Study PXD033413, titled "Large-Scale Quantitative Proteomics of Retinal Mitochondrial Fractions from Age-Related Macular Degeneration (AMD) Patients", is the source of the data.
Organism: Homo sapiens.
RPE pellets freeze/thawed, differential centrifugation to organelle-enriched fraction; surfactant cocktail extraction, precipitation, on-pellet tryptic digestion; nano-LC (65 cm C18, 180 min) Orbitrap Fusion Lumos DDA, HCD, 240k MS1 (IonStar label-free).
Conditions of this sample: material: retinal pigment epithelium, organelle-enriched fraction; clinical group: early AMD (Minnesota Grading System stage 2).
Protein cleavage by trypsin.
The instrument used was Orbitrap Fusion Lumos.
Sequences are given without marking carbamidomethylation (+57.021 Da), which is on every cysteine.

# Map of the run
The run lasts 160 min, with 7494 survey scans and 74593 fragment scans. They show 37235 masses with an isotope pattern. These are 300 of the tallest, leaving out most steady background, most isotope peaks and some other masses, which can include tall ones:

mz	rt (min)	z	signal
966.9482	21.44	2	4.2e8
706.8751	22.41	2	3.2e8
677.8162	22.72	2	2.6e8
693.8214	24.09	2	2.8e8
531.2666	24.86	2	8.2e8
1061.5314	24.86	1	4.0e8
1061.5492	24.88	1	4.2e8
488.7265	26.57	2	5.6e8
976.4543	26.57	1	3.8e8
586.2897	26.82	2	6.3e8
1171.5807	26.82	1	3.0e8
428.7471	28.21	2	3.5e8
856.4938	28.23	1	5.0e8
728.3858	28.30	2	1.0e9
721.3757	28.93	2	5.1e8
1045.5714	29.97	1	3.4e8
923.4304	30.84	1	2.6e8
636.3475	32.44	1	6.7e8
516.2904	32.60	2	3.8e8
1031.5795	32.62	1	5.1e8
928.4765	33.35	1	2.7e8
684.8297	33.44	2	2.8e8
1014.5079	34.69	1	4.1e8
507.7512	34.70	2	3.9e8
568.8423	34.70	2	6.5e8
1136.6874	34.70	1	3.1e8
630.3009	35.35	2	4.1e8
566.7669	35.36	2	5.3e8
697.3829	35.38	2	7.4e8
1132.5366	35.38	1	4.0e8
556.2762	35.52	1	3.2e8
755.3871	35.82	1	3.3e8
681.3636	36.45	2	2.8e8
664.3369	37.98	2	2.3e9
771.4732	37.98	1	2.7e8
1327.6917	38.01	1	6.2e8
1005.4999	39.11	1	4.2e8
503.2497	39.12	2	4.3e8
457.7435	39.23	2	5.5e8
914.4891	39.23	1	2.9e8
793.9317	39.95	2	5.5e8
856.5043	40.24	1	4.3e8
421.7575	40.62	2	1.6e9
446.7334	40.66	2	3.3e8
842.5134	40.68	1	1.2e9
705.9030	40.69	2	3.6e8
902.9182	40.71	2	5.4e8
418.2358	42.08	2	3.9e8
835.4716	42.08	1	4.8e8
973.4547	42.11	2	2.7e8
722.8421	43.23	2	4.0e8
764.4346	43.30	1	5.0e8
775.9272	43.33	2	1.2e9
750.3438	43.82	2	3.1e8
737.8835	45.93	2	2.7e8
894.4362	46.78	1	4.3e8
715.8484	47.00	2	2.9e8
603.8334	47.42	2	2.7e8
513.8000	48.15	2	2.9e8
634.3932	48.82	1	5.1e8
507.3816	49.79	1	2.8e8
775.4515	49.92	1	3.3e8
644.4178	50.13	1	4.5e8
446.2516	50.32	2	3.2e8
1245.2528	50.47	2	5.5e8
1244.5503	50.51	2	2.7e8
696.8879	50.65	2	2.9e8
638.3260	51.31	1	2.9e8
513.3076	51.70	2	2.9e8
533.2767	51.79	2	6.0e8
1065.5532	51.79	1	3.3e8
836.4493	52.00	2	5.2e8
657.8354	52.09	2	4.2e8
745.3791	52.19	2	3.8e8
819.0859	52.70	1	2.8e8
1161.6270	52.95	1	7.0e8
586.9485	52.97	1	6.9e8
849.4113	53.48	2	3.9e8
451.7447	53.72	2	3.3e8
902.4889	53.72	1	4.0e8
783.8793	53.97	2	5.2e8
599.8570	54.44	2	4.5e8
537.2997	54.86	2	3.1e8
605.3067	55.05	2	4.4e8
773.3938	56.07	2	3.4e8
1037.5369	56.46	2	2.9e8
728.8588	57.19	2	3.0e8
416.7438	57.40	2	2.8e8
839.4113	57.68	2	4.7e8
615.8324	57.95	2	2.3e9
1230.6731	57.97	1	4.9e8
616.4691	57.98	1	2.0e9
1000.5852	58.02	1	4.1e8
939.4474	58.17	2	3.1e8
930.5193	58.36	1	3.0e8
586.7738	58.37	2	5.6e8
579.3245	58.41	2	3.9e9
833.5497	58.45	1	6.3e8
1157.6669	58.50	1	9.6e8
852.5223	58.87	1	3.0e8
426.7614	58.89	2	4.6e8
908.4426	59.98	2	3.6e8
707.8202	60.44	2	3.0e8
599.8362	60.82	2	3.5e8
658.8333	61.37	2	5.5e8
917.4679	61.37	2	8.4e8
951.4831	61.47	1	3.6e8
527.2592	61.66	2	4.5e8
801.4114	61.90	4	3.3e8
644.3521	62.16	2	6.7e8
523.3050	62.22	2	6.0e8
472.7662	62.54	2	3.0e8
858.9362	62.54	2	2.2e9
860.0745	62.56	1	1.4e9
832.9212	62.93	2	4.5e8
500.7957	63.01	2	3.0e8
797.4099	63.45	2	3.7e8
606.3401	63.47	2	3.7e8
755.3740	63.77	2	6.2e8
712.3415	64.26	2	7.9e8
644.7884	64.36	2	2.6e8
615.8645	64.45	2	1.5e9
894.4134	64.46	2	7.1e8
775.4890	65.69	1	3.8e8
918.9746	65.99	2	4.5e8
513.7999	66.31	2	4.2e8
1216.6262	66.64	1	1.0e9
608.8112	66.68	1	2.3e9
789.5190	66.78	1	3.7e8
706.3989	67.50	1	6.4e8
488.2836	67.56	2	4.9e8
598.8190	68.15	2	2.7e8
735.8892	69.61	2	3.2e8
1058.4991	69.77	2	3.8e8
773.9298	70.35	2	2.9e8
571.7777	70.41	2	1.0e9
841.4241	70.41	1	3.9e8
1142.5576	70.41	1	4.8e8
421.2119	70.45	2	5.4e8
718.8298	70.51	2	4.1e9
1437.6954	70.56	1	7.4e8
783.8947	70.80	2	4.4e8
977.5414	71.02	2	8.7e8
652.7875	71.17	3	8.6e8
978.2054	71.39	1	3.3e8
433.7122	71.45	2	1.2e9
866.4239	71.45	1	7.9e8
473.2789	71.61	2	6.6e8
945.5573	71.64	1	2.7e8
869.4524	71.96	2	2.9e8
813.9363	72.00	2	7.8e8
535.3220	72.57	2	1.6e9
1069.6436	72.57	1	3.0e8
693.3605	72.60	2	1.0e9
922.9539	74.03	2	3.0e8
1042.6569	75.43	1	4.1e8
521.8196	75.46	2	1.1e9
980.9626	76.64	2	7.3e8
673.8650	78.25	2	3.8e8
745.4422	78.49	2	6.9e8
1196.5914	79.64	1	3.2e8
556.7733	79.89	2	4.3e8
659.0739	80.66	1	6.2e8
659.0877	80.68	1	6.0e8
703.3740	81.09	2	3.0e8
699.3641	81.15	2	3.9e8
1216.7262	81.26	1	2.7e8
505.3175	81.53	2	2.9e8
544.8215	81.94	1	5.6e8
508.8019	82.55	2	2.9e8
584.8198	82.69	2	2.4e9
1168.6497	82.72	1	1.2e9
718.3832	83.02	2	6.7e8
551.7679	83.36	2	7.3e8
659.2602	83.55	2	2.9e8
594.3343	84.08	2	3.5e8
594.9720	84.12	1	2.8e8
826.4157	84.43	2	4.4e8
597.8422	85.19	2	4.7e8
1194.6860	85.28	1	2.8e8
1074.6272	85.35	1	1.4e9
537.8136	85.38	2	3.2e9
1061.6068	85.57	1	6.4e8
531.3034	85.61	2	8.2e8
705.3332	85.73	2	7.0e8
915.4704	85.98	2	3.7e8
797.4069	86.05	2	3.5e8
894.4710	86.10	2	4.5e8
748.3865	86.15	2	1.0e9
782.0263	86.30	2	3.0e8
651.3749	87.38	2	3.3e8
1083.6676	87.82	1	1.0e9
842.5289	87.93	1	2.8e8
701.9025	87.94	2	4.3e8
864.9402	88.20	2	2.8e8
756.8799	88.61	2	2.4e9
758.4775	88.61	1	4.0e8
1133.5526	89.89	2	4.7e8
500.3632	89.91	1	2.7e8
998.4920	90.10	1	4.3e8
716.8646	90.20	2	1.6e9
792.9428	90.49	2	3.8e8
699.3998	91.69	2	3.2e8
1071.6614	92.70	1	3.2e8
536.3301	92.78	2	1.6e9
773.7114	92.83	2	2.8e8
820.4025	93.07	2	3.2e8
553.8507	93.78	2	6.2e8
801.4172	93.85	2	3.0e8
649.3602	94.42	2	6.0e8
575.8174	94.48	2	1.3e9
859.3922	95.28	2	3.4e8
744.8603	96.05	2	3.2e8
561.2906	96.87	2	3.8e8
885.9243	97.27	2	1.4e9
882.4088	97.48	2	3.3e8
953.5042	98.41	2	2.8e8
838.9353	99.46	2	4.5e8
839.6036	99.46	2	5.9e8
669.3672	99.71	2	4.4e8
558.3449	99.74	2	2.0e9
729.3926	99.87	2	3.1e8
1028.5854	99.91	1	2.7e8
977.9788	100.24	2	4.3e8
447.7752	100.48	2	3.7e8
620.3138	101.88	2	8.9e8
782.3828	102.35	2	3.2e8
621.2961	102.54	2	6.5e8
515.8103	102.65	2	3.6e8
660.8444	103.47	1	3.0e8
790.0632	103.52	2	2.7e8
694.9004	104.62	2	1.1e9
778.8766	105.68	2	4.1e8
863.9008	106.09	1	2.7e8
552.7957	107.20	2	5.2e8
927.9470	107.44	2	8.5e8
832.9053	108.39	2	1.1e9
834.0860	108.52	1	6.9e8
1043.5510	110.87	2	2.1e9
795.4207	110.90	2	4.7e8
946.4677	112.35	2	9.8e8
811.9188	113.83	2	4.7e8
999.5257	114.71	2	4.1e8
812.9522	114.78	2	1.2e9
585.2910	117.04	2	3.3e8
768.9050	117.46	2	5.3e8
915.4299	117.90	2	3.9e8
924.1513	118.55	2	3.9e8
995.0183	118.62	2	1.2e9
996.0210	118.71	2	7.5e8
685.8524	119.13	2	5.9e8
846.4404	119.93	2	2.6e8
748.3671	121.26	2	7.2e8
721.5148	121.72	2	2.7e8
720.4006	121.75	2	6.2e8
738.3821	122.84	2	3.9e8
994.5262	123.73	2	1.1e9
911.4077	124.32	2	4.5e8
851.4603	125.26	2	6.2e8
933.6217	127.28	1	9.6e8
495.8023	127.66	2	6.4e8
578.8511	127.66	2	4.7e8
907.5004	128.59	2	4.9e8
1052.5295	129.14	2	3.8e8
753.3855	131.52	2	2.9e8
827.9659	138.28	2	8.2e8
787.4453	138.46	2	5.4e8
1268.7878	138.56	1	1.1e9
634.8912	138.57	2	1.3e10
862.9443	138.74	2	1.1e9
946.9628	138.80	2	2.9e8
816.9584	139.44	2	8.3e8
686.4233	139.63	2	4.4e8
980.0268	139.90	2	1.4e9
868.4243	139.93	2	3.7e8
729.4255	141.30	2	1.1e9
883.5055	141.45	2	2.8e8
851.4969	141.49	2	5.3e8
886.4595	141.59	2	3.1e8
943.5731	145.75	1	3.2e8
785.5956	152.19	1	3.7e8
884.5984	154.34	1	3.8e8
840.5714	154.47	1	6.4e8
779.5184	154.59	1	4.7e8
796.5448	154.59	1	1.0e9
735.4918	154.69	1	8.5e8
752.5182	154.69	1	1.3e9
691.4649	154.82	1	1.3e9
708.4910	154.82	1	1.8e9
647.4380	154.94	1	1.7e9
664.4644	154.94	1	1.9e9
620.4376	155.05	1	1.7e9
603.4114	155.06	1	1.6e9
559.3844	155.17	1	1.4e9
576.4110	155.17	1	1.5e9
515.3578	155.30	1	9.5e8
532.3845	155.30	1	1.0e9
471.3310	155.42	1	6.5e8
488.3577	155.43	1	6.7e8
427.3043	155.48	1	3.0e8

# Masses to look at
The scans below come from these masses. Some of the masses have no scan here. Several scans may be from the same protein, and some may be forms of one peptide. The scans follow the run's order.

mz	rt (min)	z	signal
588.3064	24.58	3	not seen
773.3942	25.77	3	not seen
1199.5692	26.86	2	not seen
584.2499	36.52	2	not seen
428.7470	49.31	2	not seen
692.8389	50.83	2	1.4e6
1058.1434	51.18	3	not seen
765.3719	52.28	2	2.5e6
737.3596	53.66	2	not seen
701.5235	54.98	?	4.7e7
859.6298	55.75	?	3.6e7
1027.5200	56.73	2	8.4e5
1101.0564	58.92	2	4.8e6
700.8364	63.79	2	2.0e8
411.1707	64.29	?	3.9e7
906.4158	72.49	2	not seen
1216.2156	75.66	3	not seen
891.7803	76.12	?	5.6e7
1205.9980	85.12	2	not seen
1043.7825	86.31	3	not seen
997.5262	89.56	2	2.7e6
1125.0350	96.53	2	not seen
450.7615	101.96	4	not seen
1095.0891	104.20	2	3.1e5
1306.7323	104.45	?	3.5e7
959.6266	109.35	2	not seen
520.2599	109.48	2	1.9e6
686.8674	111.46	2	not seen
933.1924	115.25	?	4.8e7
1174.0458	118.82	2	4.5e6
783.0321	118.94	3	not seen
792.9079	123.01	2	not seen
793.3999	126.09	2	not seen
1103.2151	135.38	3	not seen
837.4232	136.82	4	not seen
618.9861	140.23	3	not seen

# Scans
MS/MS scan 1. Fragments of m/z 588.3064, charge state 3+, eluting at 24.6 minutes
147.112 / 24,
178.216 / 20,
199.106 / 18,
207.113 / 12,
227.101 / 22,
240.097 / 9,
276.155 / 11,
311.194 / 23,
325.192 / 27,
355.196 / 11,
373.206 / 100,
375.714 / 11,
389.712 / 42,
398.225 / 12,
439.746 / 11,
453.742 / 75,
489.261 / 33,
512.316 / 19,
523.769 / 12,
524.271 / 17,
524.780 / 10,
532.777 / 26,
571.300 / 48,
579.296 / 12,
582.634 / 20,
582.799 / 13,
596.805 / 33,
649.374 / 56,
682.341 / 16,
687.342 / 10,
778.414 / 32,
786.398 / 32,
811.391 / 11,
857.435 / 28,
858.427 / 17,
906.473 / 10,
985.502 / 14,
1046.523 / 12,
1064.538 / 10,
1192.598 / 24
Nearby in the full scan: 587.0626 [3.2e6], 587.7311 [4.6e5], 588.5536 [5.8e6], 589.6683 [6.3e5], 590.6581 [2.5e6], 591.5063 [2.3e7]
Leading candidate: LRLEHEQASQPTPEK [99%]
Protein: Dystrobrevin alpha (DTNA, Q9Y4J8) (or a close relative)
Fragment annotation:
147.112  y1+
199.106  PT internal
227.101  PE internal
276.155  y2+
325.192  b5++
355.196  y3-H2O+
373.206  y3+
389.712  b6++
453.742  b7++
489.261  b8++
512.316  b4+
523.769  b9-H2O++
524.271  b9-NH3++
532.777  b9++
571.300  y5+
582.634  precursor-NH3+++
596.805  b10++
649.374  b5+
682.341  y6-NH3+
687.342  b12-NH3++
778.414  b6+
786.398  y7+
857.435  y8+
906.473  b7+
985.502  y9+
1046.523  b9-H2O+
1064.538  b9+
1192.598  b10+

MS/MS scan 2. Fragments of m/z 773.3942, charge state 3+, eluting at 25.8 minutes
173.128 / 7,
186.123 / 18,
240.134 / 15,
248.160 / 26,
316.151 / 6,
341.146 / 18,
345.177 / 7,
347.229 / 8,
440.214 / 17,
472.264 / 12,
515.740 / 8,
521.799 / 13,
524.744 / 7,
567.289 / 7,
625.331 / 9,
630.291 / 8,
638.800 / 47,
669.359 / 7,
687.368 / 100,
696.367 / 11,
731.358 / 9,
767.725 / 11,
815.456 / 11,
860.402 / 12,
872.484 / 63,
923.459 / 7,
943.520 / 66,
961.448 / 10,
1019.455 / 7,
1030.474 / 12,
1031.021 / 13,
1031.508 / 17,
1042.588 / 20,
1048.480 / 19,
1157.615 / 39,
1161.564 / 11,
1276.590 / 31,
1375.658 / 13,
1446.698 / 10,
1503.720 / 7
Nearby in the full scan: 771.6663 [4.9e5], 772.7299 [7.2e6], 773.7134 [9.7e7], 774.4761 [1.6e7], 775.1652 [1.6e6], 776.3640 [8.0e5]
Leading candidate: KESKEEETSIDVAGKPNEVTK [99%]
Protein: Monocarboxylate transporter 1 (SLC16A1, P53985)
Fragment annotation:
186.123  GK internal
240.134  b2-H2O+
248.160  y2+
316.151  SID internal
341.146  PNE internal
345.177  b3+
347.229  y3+
440.214  PNEV internal
472.264  y9++
515.740  b9-H2O++
521.799  y10++
524.744  b9++
630.291  b11-NH3++
638.800  b11++
669.359  y6-H2O+
687.368  y6+
731.358  b6+
767.725  precursor-NH3+++
815.456  y7+
860.402  b7+
872.484  y8+
923.459  y17++
943.520  y9+
961.448  b8+
1030.474  b9-H2O+
1031.021  y19++
1042.588  y10+
1048.480  b9+
1157.615  y11+
1161.564  b10+
1276.590  b11+
1375.658  b12+
1446.698  b13+
1503.720  b14+

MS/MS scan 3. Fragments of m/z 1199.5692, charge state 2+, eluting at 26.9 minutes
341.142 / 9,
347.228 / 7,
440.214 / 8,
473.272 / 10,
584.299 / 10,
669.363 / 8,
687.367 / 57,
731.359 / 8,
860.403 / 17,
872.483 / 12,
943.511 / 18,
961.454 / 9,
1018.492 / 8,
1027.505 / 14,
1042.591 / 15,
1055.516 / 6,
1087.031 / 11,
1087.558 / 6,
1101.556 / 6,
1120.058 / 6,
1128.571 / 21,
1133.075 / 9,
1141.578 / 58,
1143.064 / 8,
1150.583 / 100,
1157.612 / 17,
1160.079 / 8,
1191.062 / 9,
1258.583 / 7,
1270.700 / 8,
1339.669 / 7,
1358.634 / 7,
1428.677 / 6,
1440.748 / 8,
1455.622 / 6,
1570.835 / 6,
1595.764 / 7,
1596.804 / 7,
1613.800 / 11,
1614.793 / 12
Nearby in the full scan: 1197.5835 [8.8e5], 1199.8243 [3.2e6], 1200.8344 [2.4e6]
Compared with scan 2, the neutral mass is about 79.96 Da heavier. Recurring here: that scan's b7+, b8+, y3+, y6+, y8+, y9+, y10+ and y11+. Shifted by that mass: that scan's b12+ to 1455.622.
Leading candidate: KESKEEETS[+79.9663]IDVAGKPNEVTK [95%]
Protein: Monocarboxylate transporter 1 (SLC16A1, P53985)
Fragment annotation:
347.228  y3+
440.214  PNEV internal
473.272  b4+
584.299  b5-H2O+
669.363  y6-H2O+
687.367  y6+
731.359  b6+
860.403  b7+
872.483  y8+
943.511  y9+
961.454  b8+
1018.492  y18-H2O++
1042.591  y10+
1150.583  precursor-H3PO4++
1157.612  y11+
1191.062  precursor-NH3++
1258.583  b11-H3PO4+
1270.700  y12+
1428.677  b13-H3PO4+
1440.748  y14-H3PO4+
1455.622  b12+
1613.800  b15-H3PO4+
1614.793  b15-H3PO4+ M+1

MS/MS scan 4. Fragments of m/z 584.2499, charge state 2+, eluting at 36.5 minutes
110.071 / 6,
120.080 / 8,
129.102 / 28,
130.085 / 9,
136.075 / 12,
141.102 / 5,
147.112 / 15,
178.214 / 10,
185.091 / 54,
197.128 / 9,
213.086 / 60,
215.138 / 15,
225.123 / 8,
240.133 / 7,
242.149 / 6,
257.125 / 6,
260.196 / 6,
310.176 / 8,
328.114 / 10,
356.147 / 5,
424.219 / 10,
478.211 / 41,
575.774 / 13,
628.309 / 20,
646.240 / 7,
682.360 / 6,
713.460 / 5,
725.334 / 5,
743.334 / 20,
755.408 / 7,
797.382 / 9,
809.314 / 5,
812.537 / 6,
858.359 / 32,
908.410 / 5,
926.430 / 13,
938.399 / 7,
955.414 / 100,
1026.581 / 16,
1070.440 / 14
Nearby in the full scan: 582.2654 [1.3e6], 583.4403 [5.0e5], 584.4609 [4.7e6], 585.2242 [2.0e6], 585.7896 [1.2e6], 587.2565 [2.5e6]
Leading candidate: unassigned

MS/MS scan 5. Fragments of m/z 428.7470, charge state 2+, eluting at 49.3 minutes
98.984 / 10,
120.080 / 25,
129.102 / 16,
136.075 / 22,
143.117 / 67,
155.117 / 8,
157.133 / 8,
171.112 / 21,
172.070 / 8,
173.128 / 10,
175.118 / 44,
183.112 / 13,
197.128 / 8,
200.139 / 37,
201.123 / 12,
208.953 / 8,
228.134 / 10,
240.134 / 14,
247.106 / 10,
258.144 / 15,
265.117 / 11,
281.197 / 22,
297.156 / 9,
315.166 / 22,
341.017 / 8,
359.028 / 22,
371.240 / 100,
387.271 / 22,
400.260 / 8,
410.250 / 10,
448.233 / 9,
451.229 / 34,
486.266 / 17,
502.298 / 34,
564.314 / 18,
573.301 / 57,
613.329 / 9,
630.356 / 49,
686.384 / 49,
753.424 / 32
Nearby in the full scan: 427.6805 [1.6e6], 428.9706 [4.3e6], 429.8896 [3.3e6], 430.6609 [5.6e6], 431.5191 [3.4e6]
Leading candidate: GLLSDPVR [99%]
Protein: GPI-anchor transamidase component GPAA1 (GPAA1, O43292)
Fragment annotation:
143.117  a2+
171.112  b2+
175.118  y1+
371.240  y3+
486.266  y4+
573.301  y5+
686.384  y6+

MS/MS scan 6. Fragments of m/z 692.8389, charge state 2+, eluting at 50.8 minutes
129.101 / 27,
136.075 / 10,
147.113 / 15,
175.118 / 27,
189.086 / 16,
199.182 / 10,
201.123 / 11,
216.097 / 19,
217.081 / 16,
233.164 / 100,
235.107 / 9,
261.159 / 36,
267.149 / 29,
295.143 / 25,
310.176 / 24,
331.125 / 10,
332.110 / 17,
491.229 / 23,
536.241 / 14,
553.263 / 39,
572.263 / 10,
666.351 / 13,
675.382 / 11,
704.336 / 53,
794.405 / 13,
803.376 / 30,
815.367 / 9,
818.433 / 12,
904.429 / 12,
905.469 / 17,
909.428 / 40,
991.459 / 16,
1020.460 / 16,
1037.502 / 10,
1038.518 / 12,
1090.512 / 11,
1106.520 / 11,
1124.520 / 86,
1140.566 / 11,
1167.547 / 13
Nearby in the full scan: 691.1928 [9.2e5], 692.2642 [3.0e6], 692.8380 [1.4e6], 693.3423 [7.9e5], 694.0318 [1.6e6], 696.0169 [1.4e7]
Leading candidate: FLSQDQINEYK [99%]
Protein: Calmodulin-like protein 4 (CALML4, Q96GE6)
Fragment annotation:
129.101  y1-H2O+
136.075  Imm-Y
147.113  y1+
201.123  LS internal
216.097  SQ internal
233.164  a2+
261.159  b2+
310.176  y2+
331.125  SQD internal
536.241  y4-NH3+
553.263  y4+
666.351  y5+
794.405  y6+
909.428  y7+
1020.460  y8-NH3+
1037.502  y8+
1106.520  y9-H2O+
1124.520  y9+

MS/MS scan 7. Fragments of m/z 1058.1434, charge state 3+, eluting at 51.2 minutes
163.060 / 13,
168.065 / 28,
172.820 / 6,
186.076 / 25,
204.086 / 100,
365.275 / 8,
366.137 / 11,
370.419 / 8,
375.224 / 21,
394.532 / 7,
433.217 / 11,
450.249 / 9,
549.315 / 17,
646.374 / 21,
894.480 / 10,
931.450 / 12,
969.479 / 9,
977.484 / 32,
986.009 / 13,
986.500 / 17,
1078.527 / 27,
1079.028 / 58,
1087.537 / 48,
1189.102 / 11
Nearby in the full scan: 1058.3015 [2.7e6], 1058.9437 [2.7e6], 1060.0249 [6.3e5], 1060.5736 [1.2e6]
Leading candidate: QAIHVGNQTFNDGTIVEK carrying about 1200 Da of N-glycan of unsettled composition, taking the precursor as the M+1 isotope peak [90%]
Protein: Probable serine carboxypeptidase CPVL (CPVL, Q9H3G5)
Fragment annotation:
168.065  oxonium HexNAc-2H2O
186.076  oxonium HexNAc-H2O
204.086  oxonium HexNAc
366.137  oxonium HexHexNAc
375.224  y3+
433.217  b4-NH3+
450.249  b4+
549.315  b5+
646.374  y6+
986.009  Y0++
1078.527  b10-H2O+
1087.537  Y1++
1189.102  Y2++

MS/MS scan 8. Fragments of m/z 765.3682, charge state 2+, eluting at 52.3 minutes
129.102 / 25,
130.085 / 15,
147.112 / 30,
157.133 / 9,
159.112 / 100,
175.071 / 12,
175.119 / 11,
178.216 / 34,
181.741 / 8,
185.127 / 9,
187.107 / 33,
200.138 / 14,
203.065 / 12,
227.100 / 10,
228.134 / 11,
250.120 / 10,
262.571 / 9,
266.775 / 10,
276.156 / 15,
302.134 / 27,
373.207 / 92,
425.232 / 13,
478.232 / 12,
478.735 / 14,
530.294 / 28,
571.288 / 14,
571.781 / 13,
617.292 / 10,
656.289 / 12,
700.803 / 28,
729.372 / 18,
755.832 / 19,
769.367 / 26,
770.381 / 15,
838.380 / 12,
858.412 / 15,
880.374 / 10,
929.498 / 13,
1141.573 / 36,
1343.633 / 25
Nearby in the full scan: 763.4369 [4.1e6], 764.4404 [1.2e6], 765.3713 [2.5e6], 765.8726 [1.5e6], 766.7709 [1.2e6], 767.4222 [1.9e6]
Leading candidate: SVDSPDSLENIPEK [99%]
Protein: Rho-related GTP-binding protein RhoB (RHOB, P62745)
Fragment annotation:
129.102  y1-H2O+
130.085  y1-NH3+
147.112  y1+
159.112  a2+
175.071  DS-CO internal
187.107  b2+
200.138  NI-CO internal
203.065  DS internal
227.100  PE internal
228.134  NI internal
276.156  y2+
302.134  b3+
373.207  y3+
571.288  y10++
656.289  PDSLEN internal
729.372  y6+
929.498  y8+
1141.573  y10+
1343.633  y12+

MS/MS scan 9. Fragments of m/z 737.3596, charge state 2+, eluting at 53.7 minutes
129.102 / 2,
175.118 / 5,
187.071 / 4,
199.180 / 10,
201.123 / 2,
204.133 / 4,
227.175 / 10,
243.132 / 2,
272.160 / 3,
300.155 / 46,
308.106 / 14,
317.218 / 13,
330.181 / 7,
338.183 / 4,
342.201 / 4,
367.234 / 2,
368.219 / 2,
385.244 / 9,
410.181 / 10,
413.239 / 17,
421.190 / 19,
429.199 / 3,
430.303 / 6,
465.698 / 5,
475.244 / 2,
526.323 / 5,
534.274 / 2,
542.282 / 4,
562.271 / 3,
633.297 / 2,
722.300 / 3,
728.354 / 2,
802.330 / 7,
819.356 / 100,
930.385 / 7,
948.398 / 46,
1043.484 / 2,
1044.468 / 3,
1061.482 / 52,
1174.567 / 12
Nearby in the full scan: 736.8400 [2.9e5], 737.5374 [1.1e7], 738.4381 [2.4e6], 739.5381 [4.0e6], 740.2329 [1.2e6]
Leading candidate: ADLLLEPCSHYR [99%]
Protein: Myosin-14 (MYH14, Q7Z406)
Fragment annotation:
175.118  y1+
187.071  b2+
199.180  LL-CO internal
227.175  LL internal
243.132  LE internal
272.160  a3+
300.155  b3+
338.183  y2+
342.201  DLL internal
385.244  a4+
410.181  y6++
413.239  b4+
465.698  y7-H2O++
475.244  y3+
526.323  b5+
562.271  y4+
722.300  y5+
728.354  precursor-H2O++
802.330  y6-NH3+
819.356  y6+
930.385  y7-H2O+
948.398  y7+
1061.482  y8+
1174.567  y9+

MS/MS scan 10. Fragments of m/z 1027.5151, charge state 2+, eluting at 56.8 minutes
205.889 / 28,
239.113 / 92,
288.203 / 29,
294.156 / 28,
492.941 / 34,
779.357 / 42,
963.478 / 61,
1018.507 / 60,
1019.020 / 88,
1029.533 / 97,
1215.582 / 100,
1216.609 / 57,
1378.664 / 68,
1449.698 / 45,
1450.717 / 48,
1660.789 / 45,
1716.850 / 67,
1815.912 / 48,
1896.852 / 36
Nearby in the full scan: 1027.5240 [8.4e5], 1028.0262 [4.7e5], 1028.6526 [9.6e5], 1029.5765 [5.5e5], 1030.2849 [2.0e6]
Leading candidate: HTVGPIAYGEPSASQAAELR [90%]
Protein: ADP-ribose glycohydrolase MACROD1 (MACROD1, Q9BQ69)
Fragment annotation:
239.113  b2+
288.203  y2+
1018.507  precursor-H2O++
1029.533  y10+
1215.582  y12+
1378.664  y13+
1449.698  y14+
1716.850  y17+
1815.912  y18+

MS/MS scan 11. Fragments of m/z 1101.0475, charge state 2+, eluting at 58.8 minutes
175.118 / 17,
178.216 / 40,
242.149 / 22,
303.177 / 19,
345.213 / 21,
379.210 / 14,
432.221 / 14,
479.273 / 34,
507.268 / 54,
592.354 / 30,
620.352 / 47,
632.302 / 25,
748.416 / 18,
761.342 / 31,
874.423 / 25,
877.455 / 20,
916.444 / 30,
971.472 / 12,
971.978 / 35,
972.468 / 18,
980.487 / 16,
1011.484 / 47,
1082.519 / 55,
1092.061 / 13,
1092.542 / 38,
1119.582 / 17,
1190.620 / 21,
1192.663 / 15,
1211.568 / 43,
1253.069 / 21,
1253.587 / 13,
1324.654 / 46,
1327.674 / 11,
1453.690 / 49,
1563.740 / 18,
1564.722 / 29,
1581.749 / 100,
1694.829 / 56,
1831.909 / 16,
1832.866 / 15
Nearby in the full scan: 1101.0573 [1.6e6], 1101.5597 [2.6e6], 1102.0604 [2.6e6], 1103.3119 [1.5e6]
Leading candidate: LQQHIQELEAHLEAEEGAR [99%]
Protein: Myosin-14 (MYH14, Q7Z406)
Fragment annotation:
175.118  y1+
242.149  b2+
303.177  y3+
379.210  QHI internal
432.221  y4+
479.273  a4+
507.268  b4+
592.354  a5+
620.352  b5+
632.302  y6+
748.416  b6+
761.342  y7+
874.423  y8+
877.455  b7+
916.444  y16++
971.472  y17-H2O++
971.978  y17-NH3++
980.487  y17++
1011.484  y9+
1082.519  y10+
1092.061  precursor-H2O++
1092.542  precursor-NH3++
1119.582  b9+
1190.620  b10+
1211.568  y11+
1324.654  y12+
1327.674  b11+
1453.690  y13+
1563.740  y14-H2O+
1564.722  y14-NH3+
1581.749  y14+
1694.829  y15+
1831.909  y16+

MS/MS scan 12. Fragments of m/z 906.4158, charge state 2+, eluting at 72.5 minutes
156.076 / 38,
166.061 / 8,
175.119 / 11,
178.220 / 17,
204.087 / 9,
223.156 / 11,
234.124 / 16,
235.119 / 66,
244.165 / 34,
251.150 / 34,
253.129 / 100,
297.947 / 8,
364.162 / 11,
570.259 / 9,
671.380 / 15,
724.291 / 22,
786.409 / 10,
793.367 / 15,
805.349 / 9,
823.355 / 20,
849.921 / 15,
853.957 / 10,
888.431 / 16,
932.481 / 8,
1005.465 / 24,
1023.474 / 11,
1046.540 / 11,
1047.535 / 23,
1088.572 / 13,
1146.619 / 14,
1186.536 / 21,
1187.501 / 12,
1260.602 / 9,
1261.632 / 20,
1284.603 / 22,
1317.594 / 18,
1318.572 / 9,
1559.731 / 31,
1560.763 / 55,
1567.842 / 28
Leading candidate: ESDSPHAVTVYMLEPH [99%]
Protein: Endoplasmic reticulum lectin 1 (ERLEC1, Q96DZ1)
Fragment annotation:
156.076  y1+
235.119  y2-H2O+
253.129  y2+
364.162  y3-H2O+
724.291  b7+
805.349  b8-H2O+
823.355  b8+
888.431  y7+
1005.465  b10-H2O+
1023.474  b10+
1186.536  b11+
1317.594  b12+

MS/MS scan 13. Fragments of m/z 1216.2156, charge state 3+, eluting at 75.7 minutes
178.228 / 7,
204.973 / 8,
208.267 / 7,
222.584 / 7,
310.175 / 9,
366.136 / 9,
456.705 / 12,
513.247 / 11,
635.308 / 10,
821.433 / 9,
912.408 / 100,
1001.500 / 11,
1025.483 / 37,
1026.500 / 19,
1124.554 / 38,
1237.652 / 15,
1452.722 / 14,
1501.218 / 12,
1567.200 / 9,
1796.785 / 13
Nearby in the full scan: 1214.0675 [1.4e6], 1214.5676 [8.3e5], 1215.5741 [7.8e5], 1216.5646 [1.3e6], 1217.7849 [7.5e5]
Leading candidate: AGNDSAMADGEGYRNPTEVQMSQLVLPCHTNQR [60%]
Protein: Acyl-coenzyme A thioesterase 11 (ACOT11, Q8WXI4), if the peptide is right
Fragment annotation:
456.705  y7++
513.247  y8++
912.408  y7+
1025.483  y8+
1124.554  y9+
1237.652  y10+
1452.722  y12+

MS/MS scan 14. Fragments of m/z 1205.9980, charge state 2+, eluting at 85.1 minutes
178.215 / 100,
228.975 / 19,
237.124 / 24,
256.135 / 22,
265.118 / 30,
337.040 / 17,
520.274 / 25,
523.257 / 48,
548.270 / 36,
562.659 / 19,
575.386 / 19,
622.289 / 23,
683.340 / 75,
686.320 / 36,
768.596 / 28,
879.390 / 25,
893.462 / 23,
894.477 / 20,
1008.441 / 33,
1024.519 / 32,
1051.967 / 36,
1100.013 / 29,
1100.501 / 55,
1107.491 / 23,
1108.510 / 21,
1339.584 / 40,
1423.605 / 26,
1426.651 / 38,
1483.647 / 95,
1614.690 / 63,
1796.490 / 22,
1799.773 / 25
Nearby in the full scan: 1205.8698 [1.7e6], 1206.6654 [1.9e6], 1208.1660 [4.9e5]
Leading candidate: TYMSENAMGSTMVEEQFAGGDR [90%]
Protein: GPI-anchor transamidase component GPAA1 (GPAA1, O43292)
Fragment annotation:
237.124  a2+
265.118  b2+
622.289  y6+
879.390  y8+
1008.441  y9+
1107.491  y10+
1339.584  y12+
1426.651  y13+
1483.647  y14+
1614.690  y15+
1799.773  y17+

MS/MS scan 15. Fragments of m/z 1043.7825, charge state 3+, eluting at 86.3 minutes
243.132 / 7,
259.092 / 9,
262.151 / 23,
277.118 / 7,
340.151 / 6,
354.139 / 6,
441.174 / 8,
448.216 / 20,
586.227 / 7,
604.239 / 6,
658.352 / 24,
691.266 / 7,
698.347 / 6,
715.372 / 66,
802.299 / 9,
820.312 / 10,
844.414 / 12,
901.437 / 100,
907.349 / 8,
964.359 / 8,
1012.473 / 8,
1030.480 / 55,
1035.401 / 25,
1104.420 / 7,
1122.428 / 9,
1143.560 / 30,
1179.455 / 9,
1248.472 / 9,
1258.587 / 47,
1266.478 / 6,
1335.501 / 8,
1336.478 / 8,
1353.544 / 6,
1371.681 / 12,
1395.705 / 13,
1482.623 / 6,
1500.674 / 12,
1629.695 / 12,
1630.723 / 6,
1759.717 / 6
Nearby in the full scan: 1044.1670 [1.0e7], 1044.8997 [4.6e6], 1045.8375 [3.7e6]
Leading candidate: SEHSYSESGASGSSFEELDLEGEGPLGESR [99%]
Protein: Testis-expressed protein 264 (TEX264, Q9Y6I9)
Fragment annotation:
243.132  EL internal
259.092  EE internal
262.151  y2+
277.118  FE internal
354.139  b3+
441.174  b4+
448.216  y4+
586.227  b5-H2O+
604.239  b5+
658.352  y6+
691.266  b6+
698.347  y7-NH3+
715.372  y7+
802.299  b7-H2O+
820.312  b7+
844.414  y8+
901.437  y9+
907.349  b8+
964.359  b9+
1012.473  y10-H2O+
1030.480  y10+
1035.401  b10+
1104.420  b11-H2O+
1122.428  b11+
1143.560  y11+
1179.455  b12+
1248.472  b13-H2O+
1258.587  y12+
1266.478  b13+
1335.501  b14-H2O+
1371.681  y13+

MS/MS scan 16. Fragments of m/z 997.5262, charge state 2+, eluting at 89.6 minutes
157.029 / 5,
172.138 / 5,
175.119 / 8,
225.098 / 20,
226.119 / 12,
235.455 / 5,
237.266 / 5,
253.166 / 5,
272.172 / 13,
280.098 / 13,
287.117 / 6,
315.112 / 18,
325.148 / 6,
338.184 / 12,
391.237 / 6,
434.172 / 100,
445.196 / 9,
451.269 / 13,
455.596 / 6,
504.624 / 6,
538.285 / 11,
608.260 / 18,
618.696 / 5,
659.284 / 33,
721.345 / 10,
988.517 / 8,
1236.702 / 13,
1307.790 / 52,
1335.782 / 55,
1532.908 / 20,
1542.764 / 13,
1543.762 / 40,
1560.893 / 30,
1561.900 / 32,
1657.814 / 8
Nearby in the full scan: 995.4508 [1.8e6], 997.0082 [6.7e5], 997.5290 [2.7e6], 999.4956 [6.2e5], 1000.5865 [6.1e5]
Leading candidate: LRPLLSQLGGNSVPQPGCT [60%]
Protein: Rho guanine nucleotide exchange factor 1 (ARHGEF1, Q92888), if the peptide is right
Fragment annotation:
226.119  PQ internal
253.166  b2-NH3+
280.098  y2+
315.112  PGC internal
434.172  y4+
659.284  y6+
1236.702  b12+
1307.790  a13+
1335.782  b13+
1560.893  b15+
1561.900  b15+ M+1

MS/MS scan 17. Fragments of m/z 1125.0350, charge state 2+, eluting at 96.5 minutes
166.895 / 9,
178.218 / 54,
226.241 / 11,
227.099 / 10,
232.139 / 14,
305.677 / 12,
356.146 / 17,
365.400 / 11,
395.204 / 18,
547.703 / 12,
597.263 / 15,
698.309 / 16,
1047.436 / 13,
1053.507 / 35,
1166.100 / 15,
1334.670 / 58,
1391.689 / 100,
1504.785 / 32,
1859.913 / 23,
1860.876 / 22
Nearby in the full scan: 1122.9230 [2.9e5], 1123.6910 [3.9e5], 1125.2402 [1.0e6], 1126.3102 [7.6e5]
Leading candidate: SNTSPEELGPLANQLTSDYGR [90%]
Protein: Talin-1 (TLN1, Q9Y490)
Fragment annotation:
232.139  y2+
356.146  PEE internal
395.204  y3+
597.263  y5+
698.309  y6+
1334.670  y12+
1391.689  y13+
1504.785  y14+
1859.913  y17+

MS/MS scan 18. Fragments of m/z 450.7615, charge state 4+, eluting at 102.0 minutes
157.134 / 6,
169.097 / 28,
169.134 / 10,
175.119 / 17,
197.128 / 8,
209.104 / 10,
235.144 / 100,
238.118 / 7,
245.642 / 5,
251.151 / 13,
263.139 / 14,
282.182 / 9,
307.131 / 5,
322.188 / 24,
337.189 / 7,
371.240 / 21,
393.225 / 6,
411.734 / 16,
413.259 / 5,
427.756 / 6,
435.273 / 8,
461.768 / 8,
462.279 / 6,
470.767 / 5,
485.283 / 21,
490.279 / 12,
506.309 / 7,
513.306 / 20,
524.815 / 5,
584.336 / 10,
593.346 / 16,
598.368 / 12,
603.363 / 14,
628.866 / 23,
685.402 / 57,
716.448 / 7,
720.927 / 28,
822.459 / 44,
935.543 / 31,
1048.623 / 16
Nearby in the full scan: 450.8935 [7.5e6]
Leading candidate: YVPAIAHLIHSLNPVR [99%]
Protein: Probable serine carboxypeptidase CPVL (CPVL, Q9H3G5)
Fragment annotation:
169.097  PA internal
169.134  VP-CO internal
175.119  y1+
197.128  VP internal
209.104  AH internal
235.144  a2+
251.151  HL internal
263.139  b2+
282.182  PAI internal
322.188  IAH internal
371.240  y3+
393.225  AIAH internal
411.734  y7++
435.273  IAHL internal
485.283  y4+
490.279  PAIAH internal
513.306  y14+++
524.815  y9++
584.336  y10-H2O++
593.346  y10++
598.368  y5+
603.363  PAIAHL internal
628.866  y11++
685.402  y6+
720.927  y13++
822.459  y7+
935.543  y8+
1048.623  y9+

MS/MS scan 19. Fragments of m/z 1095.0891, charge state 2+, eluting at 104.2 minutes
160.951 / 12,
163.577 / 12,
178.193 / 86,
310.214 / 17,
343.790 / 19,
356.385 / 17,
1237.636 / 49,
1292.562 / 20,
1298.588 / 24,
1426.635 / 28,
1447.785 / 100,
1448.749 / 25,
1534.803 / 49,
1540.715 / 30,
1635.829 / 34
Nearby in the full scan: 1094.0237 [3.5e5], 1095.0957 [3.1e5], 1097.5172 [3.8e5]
Leading candidate: IQQALTSPLPMTPILEGSHR [60%]
Protein: Phosphatase and actin regulator 4 (PHACTR4, Q8IZ21), if the peptide is right
Fragment annotation:
1237.636  y11+
1447.785  y13+
1534.803  y14+
1635.829  y15+

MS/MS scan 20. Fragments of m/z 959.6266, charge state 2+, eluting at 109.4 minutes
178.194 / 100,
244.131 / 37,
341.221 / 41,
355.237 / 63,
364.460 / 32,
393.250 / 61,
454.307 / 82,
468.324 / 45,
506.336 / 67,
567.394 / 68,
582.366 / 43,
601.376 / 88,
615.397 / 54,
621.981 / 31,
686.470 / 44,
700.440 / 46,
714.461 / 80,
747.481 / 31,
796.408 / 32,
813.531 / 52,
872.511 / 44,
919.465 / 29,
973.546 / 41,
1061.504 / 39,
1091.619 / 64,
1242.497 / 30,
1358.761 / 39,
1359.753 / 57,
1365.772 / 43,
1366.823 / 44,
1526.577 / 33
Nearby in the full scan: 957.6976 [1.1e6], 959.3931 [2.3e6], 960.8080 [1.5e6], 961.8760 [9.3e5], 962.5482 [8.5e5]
Leading candidate: unassigned

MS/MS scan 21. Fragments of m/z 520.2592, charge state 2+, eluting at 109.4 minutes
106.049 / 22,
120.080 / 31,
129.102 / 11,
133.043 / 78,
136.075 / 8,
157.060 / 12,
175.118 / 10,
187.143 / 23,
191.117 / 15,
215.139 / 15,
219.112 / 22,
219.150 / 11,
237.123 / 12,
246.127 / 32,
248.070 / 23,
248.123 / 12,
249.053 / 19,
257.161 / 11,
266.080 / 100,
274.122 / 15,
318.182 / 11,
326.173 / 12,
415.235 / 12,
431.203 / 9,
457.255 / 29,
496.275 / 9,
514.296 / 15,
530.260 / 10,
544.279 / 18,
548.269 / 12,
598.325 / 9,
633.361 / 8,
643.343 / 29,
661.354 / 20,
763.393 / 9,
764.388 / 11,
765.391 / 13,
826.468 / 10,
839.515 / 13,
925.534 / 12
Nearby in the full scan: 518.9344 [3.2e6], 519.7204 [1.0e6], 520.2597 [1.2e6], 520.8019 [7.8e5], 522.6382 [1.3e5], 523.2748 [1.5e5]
Leading candidate: FAVETLICS [99%]
Protein: Integral membrane protein 2B (ITM2B, Q9Y287)
Fragment annotation:
106.049  y1+
120.080  Imm-F
133.043  Imm-C(cam)
191.117  a2+
219.112  b2+
248.070  y2-H2O+
266.080  y2+
318.182  b3+
530.260  b5-H2O+
548.269  b5+
633.361  a6+
643.343  b6-H2O+
661.354  b6+

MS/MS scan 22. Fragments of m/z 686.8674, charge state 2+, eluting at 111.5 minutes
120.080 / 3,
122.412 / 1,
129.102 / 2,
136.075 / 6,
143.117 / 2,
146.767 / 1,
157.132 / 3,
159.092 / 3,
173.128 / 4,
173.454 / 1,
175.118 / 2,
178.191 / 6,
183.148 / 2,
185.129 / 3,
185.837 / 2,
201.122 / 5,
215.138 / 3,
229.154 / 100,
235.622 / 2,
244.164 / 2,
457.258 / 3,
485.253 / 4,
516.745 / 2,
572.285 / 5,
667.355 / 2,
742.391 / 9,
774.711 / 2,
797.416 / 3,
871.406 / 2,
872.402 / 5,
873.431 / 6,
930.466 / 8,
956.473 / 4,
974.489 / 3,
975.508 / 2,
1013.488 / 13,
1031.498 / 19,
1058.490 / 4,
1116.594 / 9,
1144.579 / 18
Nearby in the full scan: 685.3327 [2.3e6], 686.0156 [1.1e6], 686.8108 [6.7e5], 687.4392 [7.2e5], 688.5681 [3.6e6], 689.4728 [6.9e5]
Leading candidate: AIYHSLGMTGIPI [99%]
Protein: Sterol carrier protein 2 (SCP2, P22307)
Fragment annotation:
136.075  Imm-Y
157.132  a2+
173.128  SL-CO internal
185.129  b2+
201.122  SL internal
229.154  y2+
457.258  a4+
485.253  b4+
572.285  b5+
667.355  b6-H2O+
742.391  b7+
873.431  b8+
956.473  b9-H2O+
974.489  b9+
1013.488  b10-H2O+
1031.498  b10+
1116.594  a11+
1144.579  b11+

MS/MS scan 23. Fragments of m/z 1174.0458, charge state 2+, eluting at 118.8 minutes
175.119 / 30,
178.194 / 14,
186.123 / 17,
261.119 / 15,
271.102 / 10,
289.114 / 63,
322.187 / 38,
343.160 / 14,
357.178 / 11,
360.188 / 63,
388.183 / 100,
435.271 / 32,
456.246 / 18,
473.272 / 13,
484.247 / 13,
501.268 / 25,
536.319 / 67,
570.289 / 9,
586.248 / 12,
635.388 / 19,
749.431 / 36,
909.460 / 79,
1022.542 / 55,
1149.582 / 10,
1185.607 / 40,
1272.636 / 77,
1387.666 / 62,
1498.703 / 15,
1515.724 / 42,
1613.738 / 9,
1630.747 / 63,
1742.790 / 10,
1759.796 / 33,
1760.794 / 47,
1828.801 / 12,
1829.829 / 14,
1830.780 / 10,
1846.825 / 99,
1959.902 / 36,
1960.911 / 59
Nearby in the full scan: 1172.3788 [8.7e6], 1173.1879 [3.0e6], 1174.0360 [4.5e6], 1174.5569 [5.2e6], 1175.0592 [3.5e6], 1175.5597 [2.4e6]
Leading candidate: SSNVLSEDQDSYLCNVTLFR [99%]
Protein: V-type proton ATPase subunit C 1 (ATP6V1C1, P21283)
Fragment annotation:
175.119  y1+
261.119  a3+
271.102  b3-H2O+
289.114  b3+
322.187  y2+
360.188  a4+
388.183  b4+
435.271  y3+
473.272  a5+
501.268  b5+
536.319  y4+
570.289  b6-H2O+
635.388  y5+
749.431  y6+
909.460  y7+
1022.542  y8+
1185.607  y9+
1272.636  y10+
1387.666  y11+
1498.703  y12-NH3+
1515.724  y12+
1613.738  y13-NH3+
1630.747  y13+
1759.796  y14+
1760.794  y14+ M+1
1828.801  y15-H2O+
1846.825  y15+
1959.902  y16+
1960.911  y16+ M+1

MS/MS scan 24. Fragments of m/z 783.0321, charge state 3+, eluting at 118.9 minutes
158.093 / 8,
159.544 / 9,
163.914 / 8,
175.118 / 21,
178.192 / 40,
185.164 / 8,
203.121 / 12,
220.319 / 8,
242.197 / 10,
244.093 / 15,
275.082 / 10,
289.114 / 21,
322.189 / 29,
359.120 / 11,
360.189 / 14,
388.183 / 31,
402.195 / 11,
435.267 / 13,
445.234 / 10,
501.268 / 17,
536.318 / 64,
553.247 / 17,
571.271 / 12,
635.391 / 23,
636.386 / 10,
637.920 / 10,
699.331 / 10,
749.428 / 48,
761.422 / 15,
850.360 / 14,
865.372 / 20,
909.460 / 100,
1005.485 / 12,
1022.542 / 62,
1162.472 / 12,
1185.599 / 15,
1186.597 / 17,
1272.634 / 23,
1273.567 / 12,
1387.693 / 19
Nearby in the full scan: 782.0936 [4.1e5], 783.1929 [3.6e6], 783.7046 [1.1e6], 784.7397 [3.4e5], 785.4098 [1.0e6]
The same neutral mass as scan 23, at another charge and at about the same time. The peaks in common include scan 23's y4+, y5+, y6+, y7+, y8+, y9+, y10+ and y11+.
Leading candidate: SSNVLSEDQDSYLCNVTLFR [99%]
Protein: V-type proton ATPase subunit C 1 (ATP6V1C1, P21283)
Fragment annotation:
158.093  y1-NH3+
175.118  y1+
244.093  DQ internal
275.082  CN internal
289.114  b3+
322.189  y2+
359.120  DQD internal
360.189  a4+
388.183  b4+
435.267  y3+
501.268  b5+
536.318  y4+
571.271  b6-NH3+
635.391  y5+
699.331  b7-H2O+
749.428  y6+
909.460  y7+
1022.542  y8+
1162.472  b11+
1185.599  y9+
1186.597  y9+ M+1
1272.634  y10+
1387.693  y11+

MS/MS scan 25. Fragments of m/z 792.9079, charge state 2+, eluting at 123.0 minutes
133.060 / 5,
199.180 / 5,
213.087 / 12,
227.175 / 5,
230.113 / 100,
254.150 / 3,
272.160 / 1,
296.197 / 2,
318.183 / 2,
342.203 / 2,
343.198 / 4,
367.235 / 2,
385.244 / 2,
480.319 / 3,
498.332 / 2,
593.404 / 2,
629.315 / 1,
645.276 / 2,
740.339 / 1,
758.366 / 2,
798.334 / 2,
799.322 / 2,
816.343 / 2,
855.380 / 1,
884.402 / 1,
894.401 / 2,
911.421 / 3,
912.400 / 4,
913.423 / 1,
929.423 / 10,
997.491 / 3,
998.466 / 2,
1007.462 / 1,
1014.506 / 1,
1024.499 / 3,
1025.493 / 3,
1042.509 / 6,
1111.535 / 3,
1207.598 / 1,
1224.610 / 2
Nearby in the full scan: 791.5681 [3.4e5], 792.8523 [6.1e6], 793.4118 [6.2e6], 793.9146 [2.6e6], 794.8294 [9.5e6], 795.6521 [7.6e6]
Leading candidate: ILDTADENGLLSLPN [99%]
Protein: Endoplasmic reticulum lectin 1 (ERLEC1, Q96DZ1)
Fragment annotation:
133.060  y1+
199.180  a2+
213.087  y2-NH3+
227.175  b2+
230.113  y2+
342.203  b3+
343.198  y3+
629.315  b6+
855.380  b8-NH3+
911.421  b9-H2O+
912.400  b9-NH3+
929.423  b9+
1014.506  a10+
1024.499  b10-H2O+
1042.509  b10+
1224.610  b12-H2O+

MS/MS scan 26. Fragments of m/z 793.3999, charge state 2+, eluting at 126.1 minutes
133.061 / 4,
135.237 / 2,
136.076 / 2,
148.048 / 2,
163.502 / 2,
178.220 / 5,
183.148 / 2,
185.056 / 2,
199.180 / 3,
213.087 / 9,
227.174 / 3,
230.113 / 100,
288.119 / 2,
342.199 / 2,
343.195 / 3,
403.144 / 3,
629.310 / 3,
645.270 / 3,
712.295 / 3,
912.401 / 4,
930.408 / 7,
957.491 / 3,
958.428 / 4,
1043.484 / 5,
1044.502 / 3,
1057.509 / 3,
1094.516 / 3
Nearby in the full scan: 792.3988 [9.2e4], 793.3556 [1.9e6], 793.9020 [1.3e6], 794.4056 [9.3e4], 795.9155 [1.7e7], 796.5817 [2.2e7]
Compared with scan 25, this peptide measures about 0.98 Da heavier. Shared peaks include scan 25's b2+, b3+, b6+, y1+, y2+ and y3+. Moved by the same mass: that scan's b9+ to 930.408, b10+ to 1043.484.
Leading candidate: ILDTADEN[+0.9840]GLLSLPN [95%]
Protein: Endoplasmic reticulum lectin 1 (ERLEC1, Q96DZ1)
Fragment annotation:
133.061  y1+
199.180  a2+
213.087  y2-NH3+
227.174  b2+
230.113  y2+
288.119  DTA internal
342.199  b3+
343.195  y3+
403.144  DTAD internal
629.310  b6+
912.401  b9-H2O+
930.408  b9+
957.491  y9+
1043.484  b10+

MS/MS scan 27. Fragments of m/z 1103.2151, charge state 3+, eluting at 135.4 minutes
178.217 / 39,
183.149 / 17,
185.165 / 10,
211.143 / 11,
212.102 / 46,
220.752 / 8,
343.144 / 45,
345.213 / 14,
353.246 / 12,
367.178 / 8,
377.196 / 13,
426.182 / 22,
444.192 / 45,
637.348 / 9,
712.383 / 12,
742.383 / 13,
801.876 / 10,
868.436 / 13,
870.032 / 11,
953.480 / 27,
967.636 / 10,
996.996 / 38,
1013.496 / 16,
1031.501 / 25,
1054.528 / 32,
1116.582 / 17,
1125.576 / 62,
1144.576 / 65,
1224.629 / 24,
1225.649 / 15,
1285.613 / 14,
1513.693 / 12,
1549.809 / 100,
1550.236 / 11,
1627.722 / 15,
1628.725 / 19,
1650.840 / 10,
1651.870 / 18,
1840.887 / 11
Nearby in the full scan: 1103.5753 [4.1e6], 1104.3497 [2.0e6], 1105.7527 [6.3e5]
Compared with scan 22, the neutral mass is about 1934.90 Da heavier. The peaks in common include scan 22's b7+, b10+ and b11+.
Leading candidate: AIYHSLGMTGIPIINVNNNCATGSTALFMAR [90%]
Protein: Sterol carrier protein 2 (SCP2, P22307)
Fragment annotation:
377.196  y3+
637.348  y5+
742.383  b7+
953.480  y9+
1013.496  b10-H2O+
1031.501  b10+
1054.528  y10+
1116.582  a11+
1125.576  y11+
1144.576  b11+
1285.613  y12+
1513.693  y14+
1627.722  y15+
1628.725  y15+ M+1

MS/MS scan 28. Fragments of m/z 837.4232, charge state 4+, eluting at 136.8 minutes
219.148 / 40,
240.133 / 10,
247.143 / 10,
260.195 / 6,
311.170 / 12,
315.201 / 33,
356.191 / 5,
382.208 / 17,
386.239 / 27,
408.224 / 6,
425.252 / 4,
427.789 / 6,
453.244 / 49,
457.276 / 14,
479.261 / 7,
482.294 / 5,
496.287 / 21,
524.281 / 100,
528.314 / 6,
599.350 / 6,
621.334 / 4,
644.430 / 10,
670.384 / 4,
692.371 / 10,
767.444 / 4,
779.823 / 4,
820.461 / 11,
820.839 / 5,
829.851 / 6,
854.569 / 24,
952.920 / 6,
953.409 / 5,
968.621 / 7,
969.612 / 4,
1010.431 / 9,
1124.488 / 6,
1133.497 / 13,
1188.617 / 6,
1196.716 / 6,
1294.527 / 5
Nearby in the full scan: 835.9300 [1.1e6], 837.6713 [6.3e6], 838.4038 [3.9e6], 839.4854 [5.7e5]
Leading candidate: FVSAIEGMHPNQED[-18.0106]HETFVDINPLTGIILK [15%]; else FVSAIEGMHPNQEDHET[-18.0106]FVDINPLTGIILK [5%]; else FVS[-18.0106]AIEGMHPNQEDHETFVDINPLTGIILK [5%]
Positional isomers that this scan does not fully resolve.
Protein: Lysosome membrane protein 2 (SCARB2, Q14108), if the peptide is right
Fragment annotation, taking the likeliest candidate:
219.148  a2+
247.143  b2+
260.195  y2+
427.789  y8++
482.294  PLTGI internal
644.430  y6+
854.569  y8+
952.920  b17++
968.621  y9+
1124.488  b20-H2O++
1133.497  b20++
1196.716  y11+

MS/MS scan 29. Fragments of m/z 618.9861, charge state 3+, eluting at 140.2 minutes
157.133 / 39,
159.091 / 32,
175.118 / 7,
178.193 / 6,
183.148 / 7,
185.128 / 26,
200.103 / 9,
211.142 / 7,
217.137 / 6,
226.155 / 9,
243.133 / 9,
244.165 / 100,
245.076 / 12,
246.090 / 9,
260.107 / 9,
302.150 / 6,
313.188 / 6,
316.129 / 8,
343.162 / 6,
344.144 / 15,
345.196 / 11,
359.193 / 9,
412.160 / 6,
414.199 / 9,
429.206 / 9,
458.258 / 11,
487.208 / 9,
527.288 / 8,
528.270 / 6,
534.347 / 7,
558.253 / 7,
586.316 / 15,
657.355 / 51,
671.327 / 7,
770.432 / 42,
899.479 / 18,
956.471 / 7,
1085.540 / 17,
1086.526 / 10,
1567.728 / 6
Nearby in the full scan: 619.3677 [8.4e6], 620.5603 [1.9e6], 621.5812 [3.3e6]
Leading candidate: ALVDELEWEIAQVDPK [99%]
Protein: Protein canopy homolog 2 (CNPY2, Q9Y2B0)
Fragment annotation:
157.133  a2+
159.091  Imm-W
185.128  b2+
200.103  AQ internal
226.155  y2-H2O+
243.133  EL internal
244.165  y2+
245.076  DE internal
313.188  IAQ internal
316.129  EW internal
343.162  QVD internal
344.144  VDE internal
359.193  y3+
414.199  AQVD internal
458.258  y4+
528.270  b5+
558.253  ELEW internal
586.316  y5+
657.355  y6+
770.432  y7+
899.479  y8+
956.471  b8+

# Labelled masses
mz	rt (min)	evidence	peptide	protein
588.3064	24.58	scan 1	LRLEHEQASQPTPEK	DTNA (or a close relative)
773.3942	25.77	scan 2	KESKEEETSIDVAGKPNEVTK	SLC16A1
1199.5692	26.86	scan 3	KESKEEETS[+79.9663]IDVAGKPNEVTK	SLC16A1
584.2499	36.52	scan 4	no label	-
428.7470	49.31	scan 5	GLLSDPVR	GPAA1
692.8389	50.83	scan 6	FLSQDQINEYK	CALML4
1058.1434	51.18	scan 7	QAIHVGNQTFNDGTIVEK carrying about 1200 Da of N-glycan of unsettled composition, taking the precursor as the M+1 isotope peak	CPVL
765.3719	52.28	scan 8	SVDSPDSLENIPEK	RHOB
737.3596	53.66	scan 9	ADLLLEPCSHYR	MYH14
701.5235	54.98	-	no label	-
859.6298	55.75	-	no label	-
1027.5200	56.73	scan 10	HTVGPIAYGEPSASQAAELR	MACROD1
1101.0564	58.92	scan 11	LQQHIQELEAHLEAEEGAR	MYH14
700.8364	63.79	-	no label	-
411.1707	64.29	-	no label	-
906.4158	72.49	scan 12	ESDSPHAVTVYMLEPH	ERLEC1
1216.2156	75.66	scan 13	AGNDSAMADGEGYRNPTEVQMSQLVLPCHTNQR (uncertain)	ACOT11, if the peptide is right
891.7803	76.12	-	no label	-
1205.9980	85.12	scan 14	TYMSENAMGSTMVEEQFAGGDR	GPAA1
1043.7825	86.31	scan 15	SEHSYSESGASGSSFEELDLEGEGPLGESR	TEX264
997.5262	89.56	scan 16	LRPLLSQLGGNSVPQPGCT (uncertain)	ARHGEF1, if the peptide is right
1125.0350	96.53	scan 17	SNTSPEELGPLANQLTSDYGR	TLN1
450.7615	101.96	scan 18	YVPAIAHLIHSLNPVR	CPVL
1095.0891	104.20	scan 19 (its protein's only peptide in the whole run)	IQQALTSPLPMTPILEGSHR (uncertain)	PHACTR4, if the peptide is right (rests on one peptide)
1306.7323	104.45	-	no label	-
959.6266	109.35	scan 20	no label	-
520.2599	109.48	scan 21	FAVETLICS	ITM2B
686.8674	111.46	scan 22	AIYHSLGMTGIPI	SCP2
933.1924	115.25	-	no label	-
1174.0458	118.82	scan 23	SSNVLSEDQDSYLCNVTLFR	ATP6V1C1
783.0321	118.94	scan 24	SSNVLSEDQDSYLCNVTLFR	ATP6V1C1
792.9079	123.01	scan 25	ILDTADENGLLSLPN	ERLEC1
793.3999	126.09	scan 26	ILDTADEN[+0.9840]GLLSLPN	ERLEC1
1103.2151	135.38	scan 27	AIYHSLGMTGIPIINVNNNCATGSTALFMAR	SCP2
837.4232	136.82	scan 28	FVSAIEGMHPNQED[-18.0106]HETFVDINPLTGIILK (only a guess)	SCARB2, if the peptide is right
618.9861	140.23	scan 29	ALVDELEWEIAQVDPK	CNPY2

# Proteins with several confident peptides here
- Scans 5 and 14: 2 peptides of GPI-anchor transamidase component GPAA1 (GPAA1, O43292). These scans cover residues 2-9 and 48-69 of its 621 residues.
- Scans 7 and 18: 2 peptides of Probable serine carboxypeptidase CPVL (CPVL, Q9H3G5). These scans cover residues 209-224 and 340-357 of its 476 residues.
- Scans 9 and 11: 2 peptides of Myosin-14 (MYH14, Q7Z406). These scans cover residues 317-328 and 965-983 of its 1995 residues.
- Scans 12, 25 and 26: 2 peptides of Endoplasmic reticulum lectin 1 (ERLEC1, Q96DZ1). These scans cover residues 438-453 and 469-483 of its 483 residues.
- Scans 22 and 27: 2 peptides of Sterol carrier protein 2 (SCP2, P22307). These scans cover residues 75-105 of its 547 residues.